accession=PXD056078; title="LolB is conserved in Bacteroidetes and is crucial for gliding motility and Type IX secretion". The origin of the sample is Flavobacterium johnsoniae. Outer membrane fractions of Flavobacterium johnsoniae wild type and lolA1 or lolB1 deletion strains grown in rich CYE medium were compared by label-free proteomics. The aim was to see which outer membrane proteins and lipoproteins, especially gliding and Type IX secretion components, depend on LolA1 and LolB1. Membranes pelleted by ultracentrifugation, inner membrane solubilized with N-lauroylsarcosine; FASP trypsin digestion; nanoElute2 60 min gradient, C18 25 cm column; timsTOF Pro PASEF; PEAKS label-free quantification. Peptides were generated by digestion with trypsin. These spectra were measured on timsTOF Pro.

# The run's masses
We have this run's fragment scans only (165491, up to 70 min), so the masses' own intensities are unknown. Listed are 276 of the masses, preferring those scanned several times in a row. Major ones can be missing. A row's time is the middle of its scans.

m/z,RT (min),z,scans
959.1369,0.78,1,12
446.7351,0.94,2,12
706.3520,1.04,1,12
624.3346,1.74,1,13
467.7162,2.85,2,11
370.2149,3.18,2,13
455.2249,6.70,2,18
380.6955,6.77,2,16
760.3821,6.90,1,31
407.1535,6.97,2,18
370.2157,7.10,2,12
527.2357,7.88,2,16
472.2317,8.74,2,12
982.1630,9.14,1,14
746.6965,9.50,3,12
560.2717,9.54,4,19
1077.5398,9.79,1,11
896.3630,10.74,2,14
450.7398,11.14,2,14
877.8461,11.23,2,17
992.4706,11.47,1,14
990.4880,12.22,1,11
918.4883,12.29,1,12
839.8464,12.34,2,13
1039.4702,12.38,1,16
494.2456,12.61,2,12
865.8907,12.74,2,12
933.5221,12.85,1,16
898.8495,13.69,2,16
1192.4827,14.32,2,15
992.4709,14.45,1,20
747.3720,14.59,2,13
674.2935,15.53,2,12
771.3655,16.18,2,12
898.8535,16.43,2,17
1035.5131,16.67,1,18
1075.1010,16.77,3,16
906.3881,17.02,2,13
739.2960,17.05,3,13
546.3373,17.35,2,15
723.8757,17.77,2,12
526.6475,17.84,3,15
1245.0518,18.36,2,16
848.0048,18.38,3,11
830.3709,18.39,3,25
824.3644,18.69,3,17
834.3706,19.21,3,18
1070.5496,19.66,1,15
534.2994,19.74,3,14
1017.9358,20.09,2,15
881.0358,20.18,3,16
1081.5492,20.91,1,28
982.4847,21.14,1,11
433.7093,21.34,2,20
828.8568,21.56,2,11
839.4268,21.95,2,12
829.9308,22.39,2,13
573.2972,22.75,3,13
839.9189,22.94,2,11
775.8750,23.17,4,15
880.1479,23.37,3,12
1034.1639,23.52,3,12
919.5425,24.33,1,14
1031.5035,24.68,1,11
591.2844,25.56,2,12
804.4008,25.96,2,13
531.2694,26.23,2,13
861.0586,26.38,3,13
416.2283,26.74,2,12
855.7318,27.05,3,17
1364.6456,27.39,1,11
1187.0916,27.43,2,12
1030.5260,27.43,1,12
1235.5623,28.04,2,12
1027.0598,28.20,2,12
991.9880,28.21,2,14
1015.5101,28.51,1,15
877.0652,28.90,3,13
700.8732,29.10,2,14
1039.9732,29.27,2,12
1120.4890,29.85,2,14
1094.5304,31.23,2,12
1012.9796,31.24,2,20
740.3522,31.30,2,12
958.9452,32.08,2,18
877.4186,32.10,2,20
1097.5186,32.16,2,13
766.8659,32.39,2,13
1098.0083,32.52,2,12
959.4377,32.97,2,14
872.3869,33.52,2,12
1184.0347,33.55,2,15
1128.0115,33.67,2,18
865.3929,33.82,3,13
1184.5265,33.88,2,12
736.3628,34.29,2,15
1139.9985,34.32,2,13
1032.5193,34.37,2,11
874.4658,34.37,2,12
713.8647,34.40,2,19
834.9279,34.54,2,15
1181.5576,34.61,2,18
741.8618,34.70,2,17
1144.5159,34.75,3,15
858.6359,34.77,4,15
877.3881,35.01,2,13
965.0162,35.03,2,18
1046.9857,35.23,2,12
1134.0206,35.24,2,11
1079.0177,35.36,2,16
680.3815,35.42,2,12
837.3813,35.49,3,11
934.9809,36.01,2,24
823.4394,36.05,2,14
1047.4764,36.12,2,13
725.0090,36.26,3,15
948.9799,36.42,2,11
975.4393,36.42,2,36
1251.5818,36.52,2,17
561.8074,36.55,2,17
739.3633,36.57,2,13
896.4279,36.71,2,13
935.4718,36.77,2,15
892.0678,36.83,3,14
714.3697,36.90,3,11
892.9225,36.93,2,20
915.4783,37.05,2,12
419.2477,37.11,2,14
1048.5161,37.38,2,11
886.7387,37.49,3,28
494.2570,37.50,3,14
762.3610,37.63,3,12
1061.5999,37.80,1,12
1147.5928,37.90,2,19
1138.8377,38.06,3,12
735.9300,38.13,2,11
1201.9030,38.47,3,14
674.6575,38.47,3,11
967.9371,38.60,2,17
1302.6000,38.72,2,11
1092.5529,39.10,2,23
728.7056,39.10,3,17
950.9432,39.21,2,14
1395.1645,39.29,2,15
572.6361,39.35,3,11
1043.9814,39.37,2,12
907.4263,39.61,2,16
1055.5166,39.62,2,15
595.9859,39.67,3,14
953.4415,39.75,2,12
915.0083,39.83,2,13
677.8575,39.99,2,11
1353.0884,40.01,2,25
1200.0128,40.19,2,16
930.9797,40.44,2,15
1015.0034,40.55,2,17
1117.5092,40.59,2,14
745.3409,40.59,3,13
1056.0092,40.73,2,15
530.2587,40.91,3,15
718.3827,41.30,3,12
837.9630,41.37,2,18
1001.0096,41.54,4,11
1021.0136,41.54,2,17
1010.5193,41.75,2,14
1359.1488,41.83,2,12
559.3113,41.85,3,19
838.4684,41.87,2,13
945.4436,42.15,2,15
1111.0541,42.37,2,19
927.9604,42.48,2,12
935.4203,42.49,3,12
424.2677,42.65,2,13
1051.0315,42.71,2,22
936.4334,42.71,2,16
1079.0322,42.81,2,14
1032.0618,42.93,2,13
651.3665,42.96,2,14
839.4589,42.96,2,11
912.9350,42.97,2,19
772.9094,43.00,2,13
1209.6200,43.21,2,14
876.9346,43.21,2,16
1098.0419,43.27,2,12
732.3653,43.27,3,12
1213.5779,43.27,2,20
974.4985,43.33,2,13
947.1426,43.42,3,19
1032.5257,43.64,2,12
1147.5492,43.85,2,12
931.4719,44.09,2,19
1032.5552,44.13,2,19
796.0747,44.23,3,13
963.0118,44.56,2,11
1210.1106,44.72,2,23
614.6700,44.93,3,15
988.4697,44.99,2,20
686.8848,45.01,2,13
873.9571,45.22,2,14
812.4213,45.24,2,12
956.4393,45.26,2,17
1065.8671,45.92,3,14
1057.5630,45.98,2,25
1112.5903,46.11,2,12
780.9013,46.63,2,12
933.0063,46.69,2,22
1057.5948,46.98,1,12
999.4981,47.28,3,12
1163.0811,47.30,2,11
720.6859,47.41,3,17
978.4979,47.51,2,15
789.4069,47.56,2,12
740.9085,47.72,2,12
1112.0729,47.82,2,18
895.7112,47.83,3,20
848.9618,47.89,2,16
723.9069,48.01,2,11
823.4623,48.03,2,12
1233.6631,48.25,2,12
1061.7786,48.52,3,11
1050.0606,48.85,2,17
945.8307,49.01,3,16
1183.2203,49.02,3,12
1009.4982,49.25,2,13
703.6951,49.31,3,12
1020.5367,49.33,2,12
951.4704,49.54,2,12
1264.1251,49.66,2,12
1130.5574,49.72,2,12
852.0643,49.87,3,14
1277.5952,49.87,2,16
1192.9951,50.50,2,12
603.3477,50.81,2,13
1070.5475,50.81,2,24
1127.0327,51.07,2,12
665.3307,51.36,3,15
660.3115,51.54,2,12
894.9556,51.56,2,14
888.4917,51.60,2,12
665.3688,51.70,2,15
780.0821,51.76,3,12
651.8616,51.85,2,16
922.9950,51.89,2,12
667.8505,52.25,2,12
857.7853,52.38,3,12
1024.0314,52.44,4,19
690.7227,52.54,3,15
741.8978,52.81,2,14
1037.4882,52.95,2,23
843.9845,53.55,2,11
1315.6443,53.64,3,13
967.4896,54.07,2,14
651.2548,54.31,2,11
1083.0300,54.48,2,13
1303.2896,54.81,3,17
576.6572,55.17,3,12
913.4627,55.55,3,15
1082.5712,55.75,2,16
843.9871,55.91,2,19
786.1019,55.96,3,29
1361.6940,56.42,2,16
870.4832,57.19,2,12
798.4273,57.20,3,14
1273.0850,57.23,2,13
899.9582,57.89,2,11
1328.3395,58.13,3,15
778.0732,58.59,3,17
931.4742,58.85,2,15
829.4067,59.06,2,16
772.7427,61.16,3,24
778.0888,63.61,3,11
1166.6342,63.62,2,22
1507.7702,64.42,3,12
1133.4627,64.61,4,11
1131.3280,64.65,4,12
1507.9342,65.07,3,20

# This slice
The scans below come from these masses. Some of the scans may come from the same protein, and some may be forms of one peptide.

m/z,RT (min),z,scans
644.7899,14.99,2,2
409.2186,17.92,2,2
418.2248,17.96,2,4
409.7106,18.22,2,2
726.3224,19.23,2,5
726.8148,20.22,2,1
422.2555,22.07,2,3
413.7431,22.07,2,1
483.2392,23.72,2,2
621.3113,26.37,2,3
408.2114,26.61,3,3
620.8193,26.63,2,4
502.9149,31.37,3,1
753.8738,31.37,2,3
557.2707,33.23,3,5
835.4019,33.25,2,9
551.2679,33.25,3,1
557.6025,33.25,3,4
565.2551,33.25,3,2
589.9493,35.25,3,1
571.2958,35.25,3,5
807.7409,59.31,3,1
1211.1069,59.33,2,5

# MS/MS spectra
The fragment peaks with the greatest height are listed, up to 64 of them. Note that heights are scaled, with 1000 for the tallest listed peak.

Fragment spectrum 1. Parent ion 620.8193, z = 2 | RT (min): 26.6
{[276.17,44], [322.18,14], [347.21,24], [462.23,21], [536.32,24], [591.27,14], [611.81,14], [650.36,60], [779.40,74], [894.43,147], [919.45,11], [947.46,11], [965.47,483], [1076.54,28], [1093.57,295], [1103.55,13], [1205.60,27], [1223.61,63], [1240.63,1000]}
Labelled peaks:
prec 1240.63
y8 965.47
y9 1093.57
y7 894.43
y6 779.40
y5 650.36
b2 276.17
y9-17 1076.54
b3 347.21
y4 536.32
b4 462.23
y2 322.18
b5 591.27
prec-18^2 611.81
b8 919.45
y8-18 947.46
Putative peptide: FKADENTIFR (confidence 99%)
Source protein: TonB-dependent receptor, plug (Fjoh_0928, A5FLE9)

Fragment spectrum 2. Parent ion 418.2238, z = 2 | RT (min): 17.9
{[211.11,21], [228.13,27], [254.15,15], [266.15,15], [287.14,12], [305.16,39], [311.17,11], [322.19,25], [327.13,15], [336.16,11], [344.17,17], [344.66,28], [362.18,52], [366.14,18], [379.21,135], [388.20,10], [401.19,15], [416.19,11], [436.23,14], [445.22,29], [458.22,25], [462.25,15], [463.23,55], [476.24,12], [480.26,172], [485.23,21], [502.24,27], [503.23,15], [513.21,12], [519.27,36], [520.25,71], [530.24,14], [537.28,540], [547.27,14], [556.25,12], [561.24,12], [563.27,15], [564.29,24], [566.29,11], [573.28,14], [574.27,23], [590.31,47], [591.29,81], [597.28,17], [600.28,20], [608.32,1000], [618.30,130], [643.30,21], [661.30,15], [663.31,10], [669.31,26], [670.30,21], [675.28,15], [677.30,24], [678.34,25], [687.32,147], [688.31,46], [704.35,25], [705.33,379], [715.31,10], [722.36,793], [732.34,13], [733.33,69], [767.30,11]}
Labelled peaks:
y6 608.32
y7 722.36
y5 537.28
y7-17 705.33
y4 480.26
y3 379.21
y6-17 591.29
y5-17 520.25
y4-17 463.23
y3-17 362.18
y6-18 590.31
y2-17 305.16
y5-18 519.27
b2 228.13
y2 322.19
y7-18 704.35
b2-17 211.11
y4-18 462.25
Putative peptide: LNAGTGFR (confidence 99%)
Source protein: TonB-dependent receptor, plug (Fjoh_0928, A5FLE9)

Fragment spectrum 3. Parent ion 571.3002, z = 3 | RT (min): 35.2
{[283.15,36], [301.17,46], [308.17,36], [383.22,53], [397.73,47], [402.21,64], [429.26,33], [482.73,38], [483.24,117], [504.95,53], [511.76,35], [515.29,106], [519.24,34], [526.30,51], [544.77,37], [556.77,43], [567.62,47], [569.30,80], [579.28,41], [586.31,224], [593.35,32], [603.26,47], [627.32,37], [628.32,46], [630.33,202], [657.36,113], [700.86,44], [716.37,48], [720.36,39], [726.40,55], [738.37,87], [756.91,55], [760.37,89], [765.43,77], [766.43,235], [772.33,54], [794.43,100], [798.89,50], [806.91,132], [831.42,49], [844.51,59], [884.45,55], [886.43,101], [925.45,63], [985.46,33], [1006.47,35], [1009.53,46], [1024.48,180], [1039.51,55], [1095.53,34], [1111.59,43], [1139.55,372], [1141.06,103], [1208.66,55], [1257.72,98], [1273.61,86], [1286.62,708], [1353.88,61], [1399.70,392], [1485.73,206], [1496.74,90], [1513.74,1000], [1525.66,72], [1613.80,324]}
Labelled peaks:
y14 1513.74
y12 1286.62
y13 1399.70
y11 1139.55
y15^2 806.91
y5 515.29
y8 794.43
y6-17 569.30
y4 402.21
y3 301.17
y3-18 283.15
Putative peptide: VVNLFTEDHAALTGS[Dehydrated]R (confidence 80%) or VVNLFTEDHAALT[Dehydrated]GSR (confidence 5%)
Source protein: TonB-dependent receptor, plug (Fjoh_0928, A5FLE9)

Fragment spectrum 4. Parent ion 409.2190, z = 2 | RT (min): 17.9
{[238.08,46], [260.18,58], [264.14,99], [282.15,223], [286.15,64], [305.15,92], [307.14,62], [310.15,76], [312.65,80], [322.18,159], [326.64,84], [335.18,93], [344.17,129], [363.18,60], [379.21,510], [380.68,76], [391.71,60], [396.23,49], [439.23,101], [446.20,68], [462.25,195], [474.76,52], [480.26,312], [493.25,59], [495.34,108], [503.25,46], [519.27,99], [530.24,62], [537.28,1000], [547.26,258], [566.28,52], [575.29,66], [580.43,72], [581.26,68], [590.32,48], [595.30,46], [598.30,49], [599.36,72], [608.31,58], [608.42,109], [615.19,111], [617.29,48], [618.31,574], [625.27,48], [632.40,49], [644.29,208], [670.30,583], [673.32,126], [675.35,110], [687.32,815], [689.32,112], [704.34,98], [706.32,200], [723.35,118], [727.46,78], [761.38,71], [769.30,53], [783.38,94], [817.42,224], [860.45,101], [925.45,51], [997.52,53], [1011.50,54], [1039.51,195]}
Labelled peaks: nothing assigned
Putative peptide: unknown

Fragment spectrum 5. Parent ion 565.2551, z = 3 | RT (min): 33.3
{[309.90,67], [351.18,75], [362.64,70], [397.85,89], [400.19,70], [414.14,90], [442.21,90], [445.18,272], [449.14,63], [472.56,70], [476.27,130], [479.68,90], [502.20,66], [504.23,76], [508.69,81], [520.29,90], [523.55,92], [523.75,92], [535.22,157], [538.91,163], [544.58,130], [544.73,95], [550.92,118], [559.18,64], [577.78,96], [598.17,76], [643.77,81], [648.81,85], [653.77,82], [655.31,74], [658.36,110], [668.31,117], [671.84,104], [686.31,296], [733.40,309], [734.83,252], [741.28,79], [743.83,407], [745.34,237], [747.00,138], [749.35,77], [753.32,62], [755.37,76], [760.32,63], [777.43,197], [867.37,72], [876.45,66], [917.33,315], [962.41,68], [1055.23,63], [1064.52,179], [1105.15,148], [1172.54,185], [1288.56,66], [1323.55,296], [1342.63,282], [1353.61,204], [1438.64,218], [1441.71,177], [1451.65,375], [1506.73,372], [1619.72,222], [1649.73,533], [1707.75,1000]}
Labelled peaks: nothing assigned
Putative peptide: unassigned

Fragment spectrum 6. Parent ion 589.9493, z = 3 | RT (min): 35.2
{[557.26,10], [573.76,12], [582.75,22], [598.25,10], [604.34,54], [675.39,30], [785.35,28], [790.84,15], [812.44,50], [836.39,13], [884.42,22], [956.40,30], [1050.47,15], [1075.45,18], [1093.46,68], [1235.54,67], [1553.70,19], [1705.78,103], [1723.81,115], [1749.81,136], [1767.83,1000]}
Labelled peaks:
prec 1767.83
b9 1093.46
b11 1235.54
y6 604.34
y8 812.44
y7 675.39
b8 956.40
y14^2 785.35
b10^2 582.75
prec^2 884.42
b9-18 1075.45
y11^2 598.25
Putative peptide: VVNLFTEDHAALTGSR and a calcium ion in place of two protons (+37.947 Da), position not fixed by the fragments (confidence 40%)
Source protein: TonB-dependent receptor, plug (Fjoh_0928, A5FLE9), if the peptide is right

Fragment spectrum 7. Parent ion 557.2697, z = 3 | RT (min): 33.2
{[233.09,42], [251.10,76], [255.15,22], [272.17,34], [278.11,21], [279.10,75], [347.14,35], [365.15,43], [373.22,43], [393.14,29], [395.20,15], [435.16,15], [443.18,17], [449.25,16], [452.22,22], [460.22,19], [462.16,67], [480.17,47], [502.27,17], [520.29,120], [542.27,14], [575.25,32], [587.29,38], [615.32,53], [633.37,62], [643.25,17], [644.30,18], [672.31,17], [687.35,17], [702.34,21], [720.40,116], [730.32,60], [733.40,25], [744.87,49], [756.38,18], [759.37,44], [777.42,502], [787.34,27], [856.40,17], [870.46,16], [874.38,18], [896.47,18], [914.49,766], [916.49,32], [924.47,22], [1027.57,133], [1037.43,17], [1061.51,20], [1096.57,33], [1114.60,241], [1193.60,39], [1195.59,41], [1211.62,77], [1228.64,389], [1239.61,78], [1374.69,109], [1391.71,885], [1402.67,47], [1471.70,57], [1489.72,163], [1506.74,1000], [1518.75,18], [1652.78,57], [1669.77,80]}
Labelled peaks:
y13 1506.74
y12 1391.71
y8 914.49
y7 777.42
y11 1228.64
y10 1114.60
y13-17 1489.72
y9 1027.57
y4 520.29
y6 720.40
y12-17 1374.69
y11-17 1211.62
a2 251.10
b2 279.10
y5 633.37
y13-18^2 744.87
DYNS internal 480.17
YNS internal 365.15
y3 373.22
YNS-18 internal 347.14
y2 272.17
DYN internal 393.14
y2-17 255.15
YN internal 278.11
y8-18 896.47
b9 1037.43
y4-18 502.27
y12-18^2 687.35
SIHG internal 395.20
Putative peptide: YDYNSIHGSIFTPR (confidence 99%)
Source protein: TonB-dependent receptor, plug (Fjoh_0928, A5FLE9)

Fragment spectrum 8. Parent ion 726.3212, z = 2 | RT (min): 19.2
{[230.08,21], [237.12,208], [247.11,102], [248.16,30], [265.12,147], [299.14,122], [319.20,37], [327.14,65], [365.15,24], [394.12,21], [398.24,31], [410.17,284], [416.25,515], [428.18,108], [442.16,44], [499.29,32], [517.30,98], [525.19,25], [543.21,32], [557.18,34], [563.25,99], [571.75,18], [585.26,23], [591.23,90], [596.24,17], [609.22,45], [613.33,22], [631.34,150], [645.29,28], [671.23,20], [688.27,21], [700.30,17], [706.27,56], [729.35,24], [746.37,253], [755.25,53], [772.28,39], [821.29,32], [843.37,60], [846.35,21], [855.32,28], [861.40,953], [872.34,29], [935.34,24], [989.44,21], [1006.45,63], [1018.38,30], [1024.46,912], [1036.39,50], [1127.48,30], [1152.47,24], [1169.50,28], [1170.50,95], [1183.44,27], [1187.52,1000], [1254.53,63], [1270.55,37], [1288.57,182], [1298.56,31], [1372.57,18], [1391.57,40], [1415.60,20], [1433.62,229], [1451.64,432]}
Labelled peaks:
y10 1187.52
y8 861.40
y9 1024.46
y4 416.25
prec 1451.64
b3-18 410.17
y7 746.37
a2 237.12
y11 1288.57
y6 631.34
b2 265.12
YY-28 internal 299.14
b3 428.18
b2-18 247.11
y5 517.30
y10-17 1170.50
YY internal 327.14
y9-18 1006.45
b5 706.27
b8 1036.39
YYD internal 442.16
y11-18 1270.55
y3 319.20
YYDD internal 557.18
TYYD internal 543.21
y5-18 499.29
b6 821.29
y4-18 398.24
b8-18 1018.38
y2 248.16
y10-18 1169.50
b7 935.34
y7-17 729.35
y10-18^2 585.26
y6-18 613.33
b5-18 688.27
YDD internal 394.12
Putative peptide: YTYYDDNTPATK (confidence 99%)
Source protein: TonB-dependent receptor, plug (Fjoh_0928, A5FLE9)

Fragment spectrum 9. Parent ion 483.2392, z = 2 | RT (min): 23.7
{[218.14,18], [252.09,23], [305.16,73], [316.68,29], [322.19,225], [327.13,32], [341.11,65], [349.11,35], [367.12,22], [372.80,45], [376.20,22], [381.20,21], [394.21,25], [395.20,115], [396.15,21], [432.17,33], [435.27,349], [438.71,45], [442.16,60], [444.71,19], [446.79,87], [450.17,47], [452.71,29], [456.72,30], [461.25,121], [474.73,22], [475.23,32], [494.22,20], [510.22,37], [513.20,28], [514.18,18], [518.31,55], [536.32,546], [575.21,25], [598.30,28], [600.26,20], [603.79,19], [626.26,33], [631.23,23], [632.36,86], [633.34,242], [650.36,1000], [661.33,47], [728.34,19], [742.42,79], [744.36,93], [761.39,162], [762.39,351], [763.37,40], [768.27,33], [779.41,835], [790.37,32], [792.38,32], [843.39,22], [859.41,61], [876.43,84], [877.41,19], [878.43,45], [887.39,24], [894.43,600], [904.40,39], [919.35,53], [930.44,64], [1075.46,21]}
Against scan 1, the neutral mass is about 275.16 Da lighter. The peaks in common include that scan's y2, y4, y5, y6 and y7.
Labelled peaks:
y5 650.36
y6 779.41
y7 894.43
y4 536.32
y3 435.27
y2 322.19
y6-18 761.39
y5-18 632.36
y7-18 876.43
y2-17 305.16
y4-18 518.31
y7-18^2 438.71
y5-18^2 316.68
b5-18 513.20
y6-18^2 381.20
y7-17 877.41
b5-17 514.18
Putative peptide: ADENTIFR (confidence 99%)
Source protein: TonB-dependent receptor, plug (Fjoh_0928, A5FLE9)

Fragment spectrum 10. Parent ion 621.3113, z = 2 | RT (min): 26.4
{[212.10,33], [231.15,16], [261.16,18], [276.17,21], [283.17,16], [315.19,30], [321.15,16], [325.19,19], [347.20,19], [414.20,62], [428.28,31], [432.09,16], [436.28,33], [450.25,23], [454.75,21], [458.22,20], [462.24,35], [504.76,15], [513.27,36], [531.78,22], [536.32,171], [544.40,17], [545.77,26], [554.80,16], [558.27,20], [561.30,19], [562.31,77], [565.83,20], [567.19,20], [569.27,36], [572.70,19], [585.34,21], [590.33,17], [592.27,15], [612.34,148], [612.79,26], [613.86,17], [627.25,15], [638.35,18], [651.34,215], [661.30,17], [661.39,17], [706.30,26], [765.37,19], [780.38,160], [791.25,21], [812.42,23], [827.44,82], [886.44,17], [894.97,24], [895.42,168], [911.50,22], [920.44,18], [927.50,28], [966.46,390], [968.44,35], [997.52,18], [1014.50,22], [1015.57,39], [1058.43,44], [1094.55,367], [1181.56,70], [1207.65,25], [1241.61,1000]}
Relative to scan 1, the neutral mass is about 0.98 Da heavier. Recurring here: scan 1's b2, b3, b4 and y4. Moved by the same mass: that scan's b8 to 920.44, y5 to 651.34, y6 to 780.38, y7 to 895.42, y8 to 966.46.
Labelled peaks:
prec 1241.61
y8 966.46
y9 1094.55
y5 651.34
y4 536.32
y7 895.42
y6 780.38
b4 462.24
prec-17^2 612.79
b6 706.30
b2 276.17
b3 347.20
b8 920.44
Putative peptide: FKADEN[Deamidated]TIFR (confidence 99%)
Source protein: TonB-dependent receptor, plug (Fjoh_0928, A5FLE9)

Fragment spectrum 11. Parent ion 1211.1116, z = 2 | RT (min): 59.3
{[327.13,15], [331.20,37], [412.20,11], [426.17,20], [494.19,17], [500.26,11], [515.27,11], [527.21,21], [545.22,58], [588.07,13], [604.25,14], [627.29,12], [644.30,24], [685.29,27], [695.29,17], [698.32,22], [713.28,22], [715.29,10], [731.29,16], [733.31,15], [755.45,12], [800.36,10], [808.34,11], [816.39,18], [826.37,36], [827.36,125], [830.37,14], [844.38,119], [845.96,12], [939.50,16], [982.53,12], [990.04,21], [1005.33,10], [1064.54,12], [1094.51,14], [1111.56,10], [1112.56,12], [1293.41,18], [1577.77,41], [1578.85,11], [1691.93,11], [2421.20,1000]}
Labelled peaks:
prec 2421.20
b7-17 827.36
b7 844.38
b5 545.22
y3 331.20
b7-18 826.37
b6-18 713.28
b5-18 527.21
b4-18 426.17
a7 816.39
b6 731.29
b10-17 1094.51
y15^2 845.96
y9 1064.54
b10 iso1 1112.56
NTWL internal 515.27
b10 1111.56
Putative peptide: EAENTWLPGIFVQDEITFSPK (confidence 90%)
Source protein: TonB-dependent receptor, plug (Fjoh_0928, A5FLE9)

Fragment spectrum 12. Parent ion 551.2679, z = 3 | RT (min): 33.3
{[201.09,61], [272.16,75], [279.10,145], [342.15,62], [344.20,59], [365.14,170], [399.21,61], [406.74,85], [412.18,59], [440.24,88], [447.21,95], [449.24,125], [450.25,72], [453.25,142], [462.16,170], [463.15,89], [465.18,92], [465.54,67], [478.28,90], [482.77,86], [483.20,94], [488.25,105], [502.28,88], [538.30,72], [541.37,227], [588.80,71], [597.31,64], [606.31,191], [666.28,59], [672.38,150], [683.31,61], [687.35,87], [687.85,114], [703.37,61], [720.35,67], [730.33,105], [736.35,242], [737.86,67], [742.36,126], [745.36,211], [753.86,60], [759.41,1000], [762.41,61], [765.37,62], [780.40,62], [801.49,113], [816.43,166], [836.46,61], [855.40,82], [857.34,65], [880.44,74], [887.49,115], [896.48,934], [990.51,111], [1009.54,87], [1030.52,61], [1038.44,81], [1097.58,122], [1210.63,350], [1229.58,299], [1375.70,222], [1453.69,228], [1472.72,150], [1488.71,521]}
Relative to scan 7, this peptide measures about 18.01 Da lighter. Shared peaks include scan 7's b2. Shifted by that mass: scan 7's y4 to 502.28, y7 to 759.41, y8 to 896.48, y9 to 1009.54, y11 to 1210.63.
Labelled peaks:
y7 759.41
y8 896.48
y13 1488.71
y11 1210.63
y13-17^2 736.35
YNS internal 365.14
b2 279.10
y12^2 iso1 687.85
b13-18^2 730.33
y4 502.28
y12^2 687.35
y9 1009.54
y11-17^2 597.31
IFT[Dehydrated] internal 344.20
Putative peptide: YDYNSIHGSIFT[Dehydrated]PR (confidence 70%) or YDYNSIHGS[Dehydrated]IFTPR (confidence 10%)
Source protein: TonB-dependent receptor, plug (Fjoh_0928, A5FLE9)

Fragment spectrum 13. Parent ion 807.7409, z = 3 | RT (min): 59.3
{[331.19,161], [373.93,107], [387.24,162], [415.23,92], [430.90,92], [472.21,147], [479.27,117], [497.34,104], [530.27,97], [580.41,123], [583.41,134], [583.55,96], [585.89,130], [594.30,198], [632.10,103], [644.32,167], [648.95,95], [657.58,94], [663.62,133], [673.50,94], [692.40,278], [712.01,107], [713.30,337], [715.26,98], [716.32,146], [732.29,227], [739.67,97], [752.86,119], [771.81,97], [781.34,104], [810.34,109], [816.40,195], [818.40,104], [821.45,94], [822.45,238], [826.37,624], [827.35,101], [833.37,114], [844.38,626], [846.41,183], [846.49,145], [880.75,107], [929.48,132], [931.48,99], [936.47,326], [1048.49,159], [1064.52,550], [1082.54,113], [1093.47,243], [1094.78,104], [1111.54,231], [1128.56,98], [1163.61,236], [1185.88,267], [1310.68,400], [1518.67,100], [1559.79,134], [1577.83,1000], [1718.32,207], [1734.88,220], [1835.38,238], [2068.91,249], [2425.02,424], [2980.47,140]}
The same neutral mass as scan 11, in a different charge state and at about the same time. Shared peaks include scan 11's b7, b10, y3 and y9.
Labelled peaks:
y14 1577.83
b7 844.38
b7-18 826.37
y9 1064.52
y11 1310.68
b6-18 713.30
y8 936.47
y6 692.40
y10 1163.61
b10 1111.54
y3 331.19
y14-18 1559.79
b7-17 827.35
y7 821.45
PGIF internal 415.23
Putative peptide: EAENTWLPGIFVQDEITFSPK (confidence 90%)
Source protein: TonB-dependent receptor, plug (Fjoh_0928, A5FLE9)

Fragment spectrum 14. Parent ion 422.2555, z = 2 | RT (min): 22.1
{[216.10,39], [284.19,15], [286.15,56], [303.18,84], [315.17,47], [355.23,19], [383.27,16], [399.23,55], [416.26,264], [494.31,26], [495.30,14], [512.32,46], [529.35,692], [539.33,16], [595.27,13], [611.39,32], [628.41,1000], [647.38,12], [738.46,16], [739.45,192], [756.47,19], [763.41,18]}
Labelled peaks:
y6 628.41
y5 529.35
y4 416.26
y7-17 739.45
y3 303.18
y3-17 286.15
y4-17 399.23
b3 315.17
y5-17 512.32
b2 216.10
y6-17 611.39
y7 756.47
LLGA internal 355.23
VLLG internal 383.27
Putative peptide: SQVLLGAR (confidence 99%)
Source protein: TonB-dependent receptor, plug (Fjoh_0928, A5FLE9)

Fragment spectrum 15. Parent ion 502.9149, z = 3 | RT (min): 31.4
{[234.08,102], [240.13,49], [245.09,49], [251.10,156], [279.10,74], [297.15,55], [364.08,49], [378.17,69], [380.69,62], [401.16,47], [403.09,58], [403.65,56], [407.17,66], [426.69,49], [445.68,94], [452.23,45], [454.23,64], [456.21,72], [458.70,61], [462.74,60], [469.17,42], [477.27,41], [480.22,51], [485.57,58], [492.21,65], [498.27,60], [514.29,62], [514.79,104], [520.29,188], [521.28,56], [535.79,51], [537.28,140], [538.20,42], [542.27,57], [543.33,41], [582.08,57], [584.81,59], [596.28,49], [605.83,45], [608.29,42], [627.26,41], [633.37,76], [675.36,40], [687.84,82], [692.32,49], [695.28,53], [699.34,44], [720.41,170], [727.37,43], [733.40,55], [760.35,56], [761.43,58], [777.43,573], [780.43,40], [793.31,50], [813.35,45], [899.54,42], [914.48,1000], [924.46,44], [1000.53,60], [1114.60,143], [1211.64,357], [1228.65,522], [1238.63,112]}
Relative to scan 7, this peptide measures about 163.06 Da lighter. Recurring here: that scan's y4, y5, y6, y7, y8, y10 and y11.
Labelled peaks:
y8 914.48
y7 777.43
y11 1228.65
y4 520.29
y6 720.41
a2 251.10
y10 1114.60
y12-17^2 687.84
y5 633.37
b2 279.10
y9^2 514.29
NSIH internal 452.23
y11-18^2 605.83
Putative peptide: DYNSIHGSIFTPR (confidence 99%)
Source protein: TonB-dependent receptor, plug (Fjoh_0928, A5FLE9)

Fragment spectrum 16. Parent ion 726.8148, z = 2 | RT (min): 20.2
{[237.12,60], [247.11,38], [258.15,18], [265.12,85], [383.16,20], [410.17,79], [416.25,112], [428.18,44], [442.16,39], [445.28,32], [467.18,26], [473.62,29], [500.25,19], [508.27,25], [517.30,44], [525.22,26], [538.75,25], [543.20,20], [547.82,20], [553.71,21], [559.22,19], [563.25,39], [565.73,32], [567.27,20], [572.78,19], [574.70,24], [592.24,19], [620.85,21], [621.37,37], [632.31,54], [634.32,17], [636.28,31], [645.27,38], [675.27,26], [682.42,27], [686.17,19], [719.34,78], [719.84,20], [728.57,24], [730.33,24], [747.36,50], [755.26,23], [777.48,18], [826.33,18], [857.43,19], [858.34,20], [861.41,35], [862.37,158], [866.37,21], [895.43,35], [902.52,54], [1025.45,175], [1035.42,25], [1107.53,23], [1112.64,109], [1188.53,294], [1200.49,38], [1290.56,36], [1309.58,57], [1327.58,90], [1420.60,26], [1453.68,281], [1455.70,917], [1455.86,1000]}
Relative to scan 8, the neutral mass is about 0.99 Da heavier. The peaks in common include scan 8's b2, b3, y4 and y5. Shifted by that mass: scan 8's y6 to 632.31, y7 to 747.36, y8 to 862.37, y9 to 1025.45, y10 to 1188.53.
Labelled peaks:
y10 1188.53
y9 1025.45
y8 862.37
y4 416.25
b2 265.12
b3-18 410.17
a2 237.12
y6 632.31
y7 747.36
y5 517.30
b3 428.18
b2-18 247.11
y11^2 645.27
y11-18^2 636.28
y7-17 730.33
Putative peptide: YTYYDDN[Deamidated]TPATK (confidence 99%)
Source protein: TonB-dependent receptor, plug (Fjoh_0928, A5FLE9)

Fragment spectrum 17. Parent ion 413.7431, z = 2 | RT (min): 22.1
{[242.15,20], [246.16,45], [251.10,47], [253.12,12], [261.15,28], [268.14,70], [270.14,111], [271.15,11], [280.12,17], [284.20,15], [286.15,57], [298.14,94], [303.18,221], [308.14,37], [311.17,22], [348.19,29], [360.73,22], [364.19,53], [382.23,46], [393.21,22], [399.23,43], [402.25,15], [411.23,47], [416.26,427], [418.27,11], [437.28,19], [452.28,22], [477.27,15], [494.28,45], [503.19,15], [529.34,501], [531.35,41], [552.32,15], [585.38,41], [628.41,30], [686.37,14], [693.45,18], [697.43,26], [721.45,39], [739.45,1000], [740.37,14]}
Compared with scan 14, this peptide measures about 17.02 Da lighter. The peaks in common include that scan's y3, y4, y5 and y6. Moved by the same mass: that scan's b3 to 298.14, y7 to 739.45.
Labelled peaks:
y7 739.45
y5 529.34
y4 416.26
y3 303.18
a3 270.14
b3 298.14
y3-17 286.15
b4 411.23
y2 246.16
y4-17 399.23
y6 628.41
b4-18 393.21
LGA internal 242.15
Q[Ammonia-loss]VLL internal 437.28
LLG internal 284.20
Putative peptide: SQ[Ammonia-loss]VLLGAR (confidence 70%)
Source protein: TonB-dependent receptor, plug (Fjoh_0928, A5FLE9), if the peptide is right

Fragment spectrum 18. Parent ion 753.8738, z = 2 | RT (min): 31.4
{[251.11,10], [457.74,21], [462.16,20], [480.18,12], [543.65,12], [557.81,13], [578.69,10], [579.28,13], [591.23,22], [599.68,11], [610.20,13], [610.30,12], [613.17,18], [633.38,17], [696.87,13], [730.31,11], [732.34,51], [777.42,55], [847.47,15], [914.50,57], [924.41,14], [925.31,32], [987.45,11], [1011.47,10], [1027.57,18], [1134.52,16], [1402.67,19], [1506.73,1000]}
Against scan 7, this peptide measures about 163.05 Da lighter. Shared peaks include that scan's y5, y7 and y9.
Labelled peaks:
prec 1506.73
y7 777.42
y8^2 457.74
b4-18 462.16
y9 1027.57
y5 633.38
b10 1134.52
y10^2 557.81
b4 480.18
b6 730.31
b9 987.45
a2 251.11
Putative peptide: DYNSIHGSIFTPR (confidence 90%)
Source protein: TonB-dependent receptor, plug (Fjoh_0928, A5FLE9)

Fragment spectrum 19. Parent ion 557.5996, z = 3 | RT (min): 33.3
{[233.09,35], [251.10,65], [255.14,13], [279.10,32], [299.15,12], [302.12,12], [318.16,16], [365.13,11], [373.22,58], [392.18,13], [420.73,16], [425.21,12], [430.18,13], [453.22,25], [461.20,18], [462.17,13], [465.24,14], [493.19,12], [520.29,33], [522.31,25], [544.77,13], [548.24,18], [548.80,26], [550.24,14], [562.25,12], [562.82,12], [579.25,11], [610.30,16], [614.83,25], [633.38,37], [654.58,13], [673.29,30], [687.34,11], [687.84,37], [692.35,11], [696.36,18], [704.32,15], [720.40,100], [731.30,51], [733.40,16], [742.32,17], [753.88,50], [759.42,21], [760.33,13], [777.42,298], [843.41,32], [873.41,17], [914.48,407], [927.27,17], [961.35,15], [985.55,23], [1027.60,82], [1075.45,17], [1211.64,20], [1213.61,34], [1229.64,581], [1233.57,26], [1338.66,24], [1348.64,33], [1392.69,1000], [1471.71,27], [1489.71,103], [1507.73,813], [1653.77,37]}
Labelled peaks:
y8 914.48
y7 777.42
y13-17 1489.71
y6 720.40
a2 251.10
y3 373.22
y13^2 753.88
y5 633.38
y12-17^2 687.84
y4 520.29
b2 279.10
y10-18^2 548.80
y11^2 614.83
y7-18 759.42
y12^2 696.36
y2-17 255.14
y12-18^2 687.34
Putative peptide: YDYNSIHGSIFTPR via the M+1 peak (confidence 85%)
Source protein: TonB-dependent receptor, plug (Fjoh_0928, A5FLE9)

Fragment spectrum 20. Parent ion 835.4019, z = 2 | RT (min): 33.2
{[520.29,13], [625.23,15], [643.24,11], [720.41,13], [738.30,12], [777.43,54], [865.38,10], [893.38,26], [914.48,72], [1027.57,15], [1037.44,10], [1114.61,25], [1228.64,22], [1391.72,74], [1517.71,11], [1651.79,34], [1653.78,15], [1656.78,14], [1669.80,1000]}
The same neutral mass as scan 7, at another charge and at about the same time. Shared peaks include scan 7's y4, y6, y7, y8, y9, y10, y11 and y12.
Labelled peaks:
prec 1669.80
y12 1391.72
y8 914.48
y7 777.43
b7 893.38
y10 1114.61
y11 1228.64
y9 1027.57
b5-18 625.23
y4 520.29
y6 720.41
b6-18 738.30
b5 643.24
b9 1037.44
Putative peptide: YDYNSIHGSIFTPR (confidence 99%)
Source protein: TonB-dependent receptor, plug (Fjoh_0928, A5FLE9)

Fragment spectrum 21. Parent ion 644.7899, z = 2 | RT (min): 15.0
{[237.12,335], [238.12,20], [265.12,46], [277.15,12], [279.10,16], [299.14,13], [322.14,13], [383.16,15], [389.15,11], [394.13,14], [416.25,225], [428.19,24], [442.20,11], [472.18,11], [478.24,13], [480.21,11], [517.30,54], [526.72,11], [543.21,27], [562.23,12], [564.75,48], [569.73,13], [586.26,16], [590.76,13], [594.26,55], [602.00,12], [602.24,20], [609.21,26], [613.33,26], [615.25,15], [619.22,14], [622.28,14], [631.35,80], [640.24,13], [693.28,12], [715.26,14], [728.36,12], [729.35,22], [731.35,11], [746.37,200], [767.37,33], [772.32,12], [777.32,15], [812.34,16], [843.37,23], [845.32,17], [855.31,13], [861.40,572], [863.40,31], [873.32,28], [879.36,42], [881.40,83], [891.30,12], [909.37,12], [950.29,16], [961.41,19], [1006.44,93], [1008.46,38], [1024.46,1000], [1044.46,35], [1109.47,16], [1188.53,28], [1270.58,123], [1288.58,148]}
Against scan 8, the neutral mass is about 163.06 Da lighter. Recurring here: that scan's y4, y5, y6, y7, y8 and y9. Shifted by that mass: that scan's b3 to 265.12 (b2 here), b5 to 543.21 (b4 here), b8 to 873.32 (b7 here).
Labelled peaks:
y9 1024.46
y8 861.40
a2 237.12
y4 416.25
y7 746.37
y9-18 1006.44
y6 631.35
y10^2 594.26
y5 517.30
b2 265.12
b7 873.32
b4 543.21
y6-18 613.33
b3 428.19
y8-18 843.37
y7-17 729.35
YD internal 279.10
YDD internal 394.13
b7-18 855.31
y7-18 728.36
Putative peptide: TYYDDNTPATK (confidence 99%)
Source protein: TonB-dependent receptor, plug (Fjoh_0928, A5FLE9)

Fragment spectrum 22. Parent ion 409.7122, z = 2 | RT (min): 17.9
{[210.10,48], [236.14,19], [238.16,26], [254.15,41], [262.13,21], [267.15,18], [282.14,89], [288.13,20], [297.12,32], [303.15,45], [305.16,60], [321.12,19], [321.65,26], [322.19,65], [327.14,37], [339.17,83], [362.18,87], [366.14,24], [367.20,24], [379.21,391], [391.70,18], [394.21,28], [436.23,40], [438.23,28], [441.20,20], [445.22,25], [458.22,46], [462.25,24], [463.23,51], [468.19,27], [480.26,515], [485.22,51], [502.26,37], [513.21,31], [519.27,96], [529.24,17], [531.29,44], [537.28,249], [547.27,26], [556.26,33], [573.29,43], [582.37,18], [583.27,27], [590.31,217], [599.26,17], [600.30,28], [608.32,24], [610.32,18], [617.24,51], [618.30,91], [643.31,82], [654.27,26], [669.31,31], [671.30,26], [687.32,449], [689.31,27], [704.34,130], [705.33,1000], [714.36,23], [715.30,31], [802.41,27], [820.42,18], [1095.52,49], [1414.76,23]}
Compared with scan 2, this peptide measures about 17.02 Da lighter. Recurring here: scan 2's y2, y3, y4, y5 and y6. Shifted by that mass: scan 2's y7 to 705.33.
Labelled peaks:
y7 705.33
y4 480.26
y7-18 687.32
y3 379.21
y5 537.28
y6-18 590.31
y5-18 519.27
b3 282.14
y3-17 362.18
b4 339.17
y2 322.19
y2-17 305.16
y4-17 463.23
a3 254.15
y6 608.32
Putative peptide: LN[Ammonia-loss]AGTGFR (confidence 75%)
Source protein: TonB-dependent receptor, plug (Fjoh_0928, A5FLE9), if the peptide is right

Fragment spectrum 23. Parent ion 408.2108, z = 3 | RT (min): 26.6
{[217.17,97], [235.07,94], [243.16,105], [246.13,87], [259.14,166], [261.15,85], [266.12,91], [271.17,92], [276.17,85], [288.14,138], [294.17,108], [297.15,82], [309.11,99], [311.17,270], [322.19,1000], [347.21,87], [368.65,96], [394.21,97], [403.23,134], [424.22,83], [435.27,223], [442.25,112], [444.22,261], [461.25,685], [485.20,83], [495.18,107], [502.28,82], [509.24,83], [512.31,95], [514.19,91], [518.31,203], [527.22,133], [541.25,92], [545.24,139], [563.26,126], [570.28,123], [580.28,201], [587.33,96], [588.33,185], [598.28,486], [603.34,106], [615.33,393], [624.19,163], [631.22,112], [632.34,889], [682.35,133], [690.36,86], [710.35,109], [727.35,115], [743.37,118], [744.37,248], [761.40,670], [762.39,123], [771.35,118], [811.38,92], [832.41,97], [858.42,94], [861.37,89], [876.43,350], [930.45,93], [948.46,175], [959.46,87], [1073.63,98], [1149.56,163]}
Relative to scan 1, the neutral mass is about 18.01 Da lighter. The peaks in common include scan 1's b2, b3 and y2. Moved by the same mass: that scan's y4 to 518.31, y6 to 761.40, y7 to 876.43.
Labelled peaks:
y2 322.19
y6 761.40
y5-17 615.33
y7 876.43
NT[Dehydrated]I internal 311.17
b4-18 444.22
y6-17 744.37
y3 435.27
y4 518.31
y7-18 858.42
b3 347.21
b2 276.17
Putative peptide: FKADENT[Dehydrated]IFR (confidence 85%)
Source protein: TonB-dependent receptor, plug (Fjoh_0928, A5FLE9)

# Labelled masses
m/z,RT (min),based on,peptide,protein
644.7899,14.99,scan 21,TYYDDNTPATK,"TonB-dependent receptor, plug (A5FLE9)"
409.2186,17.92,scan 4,no label,-
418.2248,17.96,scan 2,LNAGTGFR,"TonB-dependent receptor, plug (A5FLE9)"
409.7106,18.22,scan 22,LN[Ammonia-loss]AGTGFR (uncertain),"TonB-dependent receptor, plug (A5FLE9), if the peptide is right"
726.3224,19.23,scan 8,YTYYDDNTPATK,"TonB-dependent receptor, plug (A5FLE9)"
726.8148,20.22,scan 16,YTYYDDN[Deamidated]TPATK,"TonB-dependent receptor, plug (A5FLE9)"
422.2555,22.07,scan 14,SQVLLGAR,"TonB-dependent receptor, plug (A5FLE9)"
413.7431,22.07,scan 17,SQ[Ammonia-loss]VLLGAR (uncertain),"TonB-dependent receptor, plug (A5FLE9), if the peptide is right"
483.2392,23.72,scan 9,ADENTIFR,"TonB-dependent receptor, plug (A5FLE9)"
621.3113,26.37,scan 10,FKADEN[Deamidated]TIFR,"TonB-dependent receptor, plug (A5FLE9)"
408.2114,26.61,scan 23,FKADENT[Dehydrated]IFR,"TonB-dependent receptor, plug (A5FLE9)"
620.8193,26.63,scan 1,FKADENTIFR,"TonB-dependent receptor, plug (A5FLE9)"
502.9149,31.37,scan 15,DYNSIHGSIFTPR,"TonB-dependent receptor, plug (A5FLE9)"
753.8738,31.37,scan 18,DYNSIHGSIFTPR,"TonB-dependent receptor, plug (A5FLE9)"
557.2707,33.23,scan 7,YDYNSIHGSIFTPR,"TonB-dependent receptor, plug (A5FLE9)"
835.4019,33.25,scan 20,YDYNSIHGSIFTPR,"TonB-dependent receptor, plug (A5FLE9)"
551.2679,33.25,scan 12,YDYNSIHGSIFT[Dehydrated]PR (site uncertain),"TonB-dependent receptor, plug (A5FLE9)"
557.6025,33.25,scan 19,YDYNSIHGSIFTPR via the M+1 peak,"TonB-dependent receptor, plug (A5FLE9)"
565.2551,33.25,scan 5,no label,-
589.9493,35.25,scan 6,"VVNLFTEDHAALTGSR, carrying a calcium ion in place of two protons (+37.947 Da) at an undetermined site (only a guess)","TonB-dependent receptor, plug (A5FLE9), if the peptide is right"
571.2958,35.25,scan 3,VVNLFTEDHAALTGS[Dehydrated]R (site uncertain),"TonB-dependent receptor, plug (A5FLE9)"
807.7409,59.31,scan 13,EAENTWLPGIFVQDEITFSPK,"TonB-dependent receptor, plug (A5FLE9)"
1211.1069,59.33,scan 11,EAENTWLPGIFVQDEITFSPK,"TonB-dependent receptor, plug (A5FLE9)"

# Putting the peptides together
- Scans 1, 2, 3, 7, 8, 9, 10, 11, 12, 13, 14, 15, 16, 18, 19, 20, 21 and 23: 10 peptides of TonB-dependent receptor, plug (Fjoh_0928, A5FLE9). These scans cover residues 410-464 and 469-502 of its 750 residues. Scans 6, 17 and 22 may belong here too.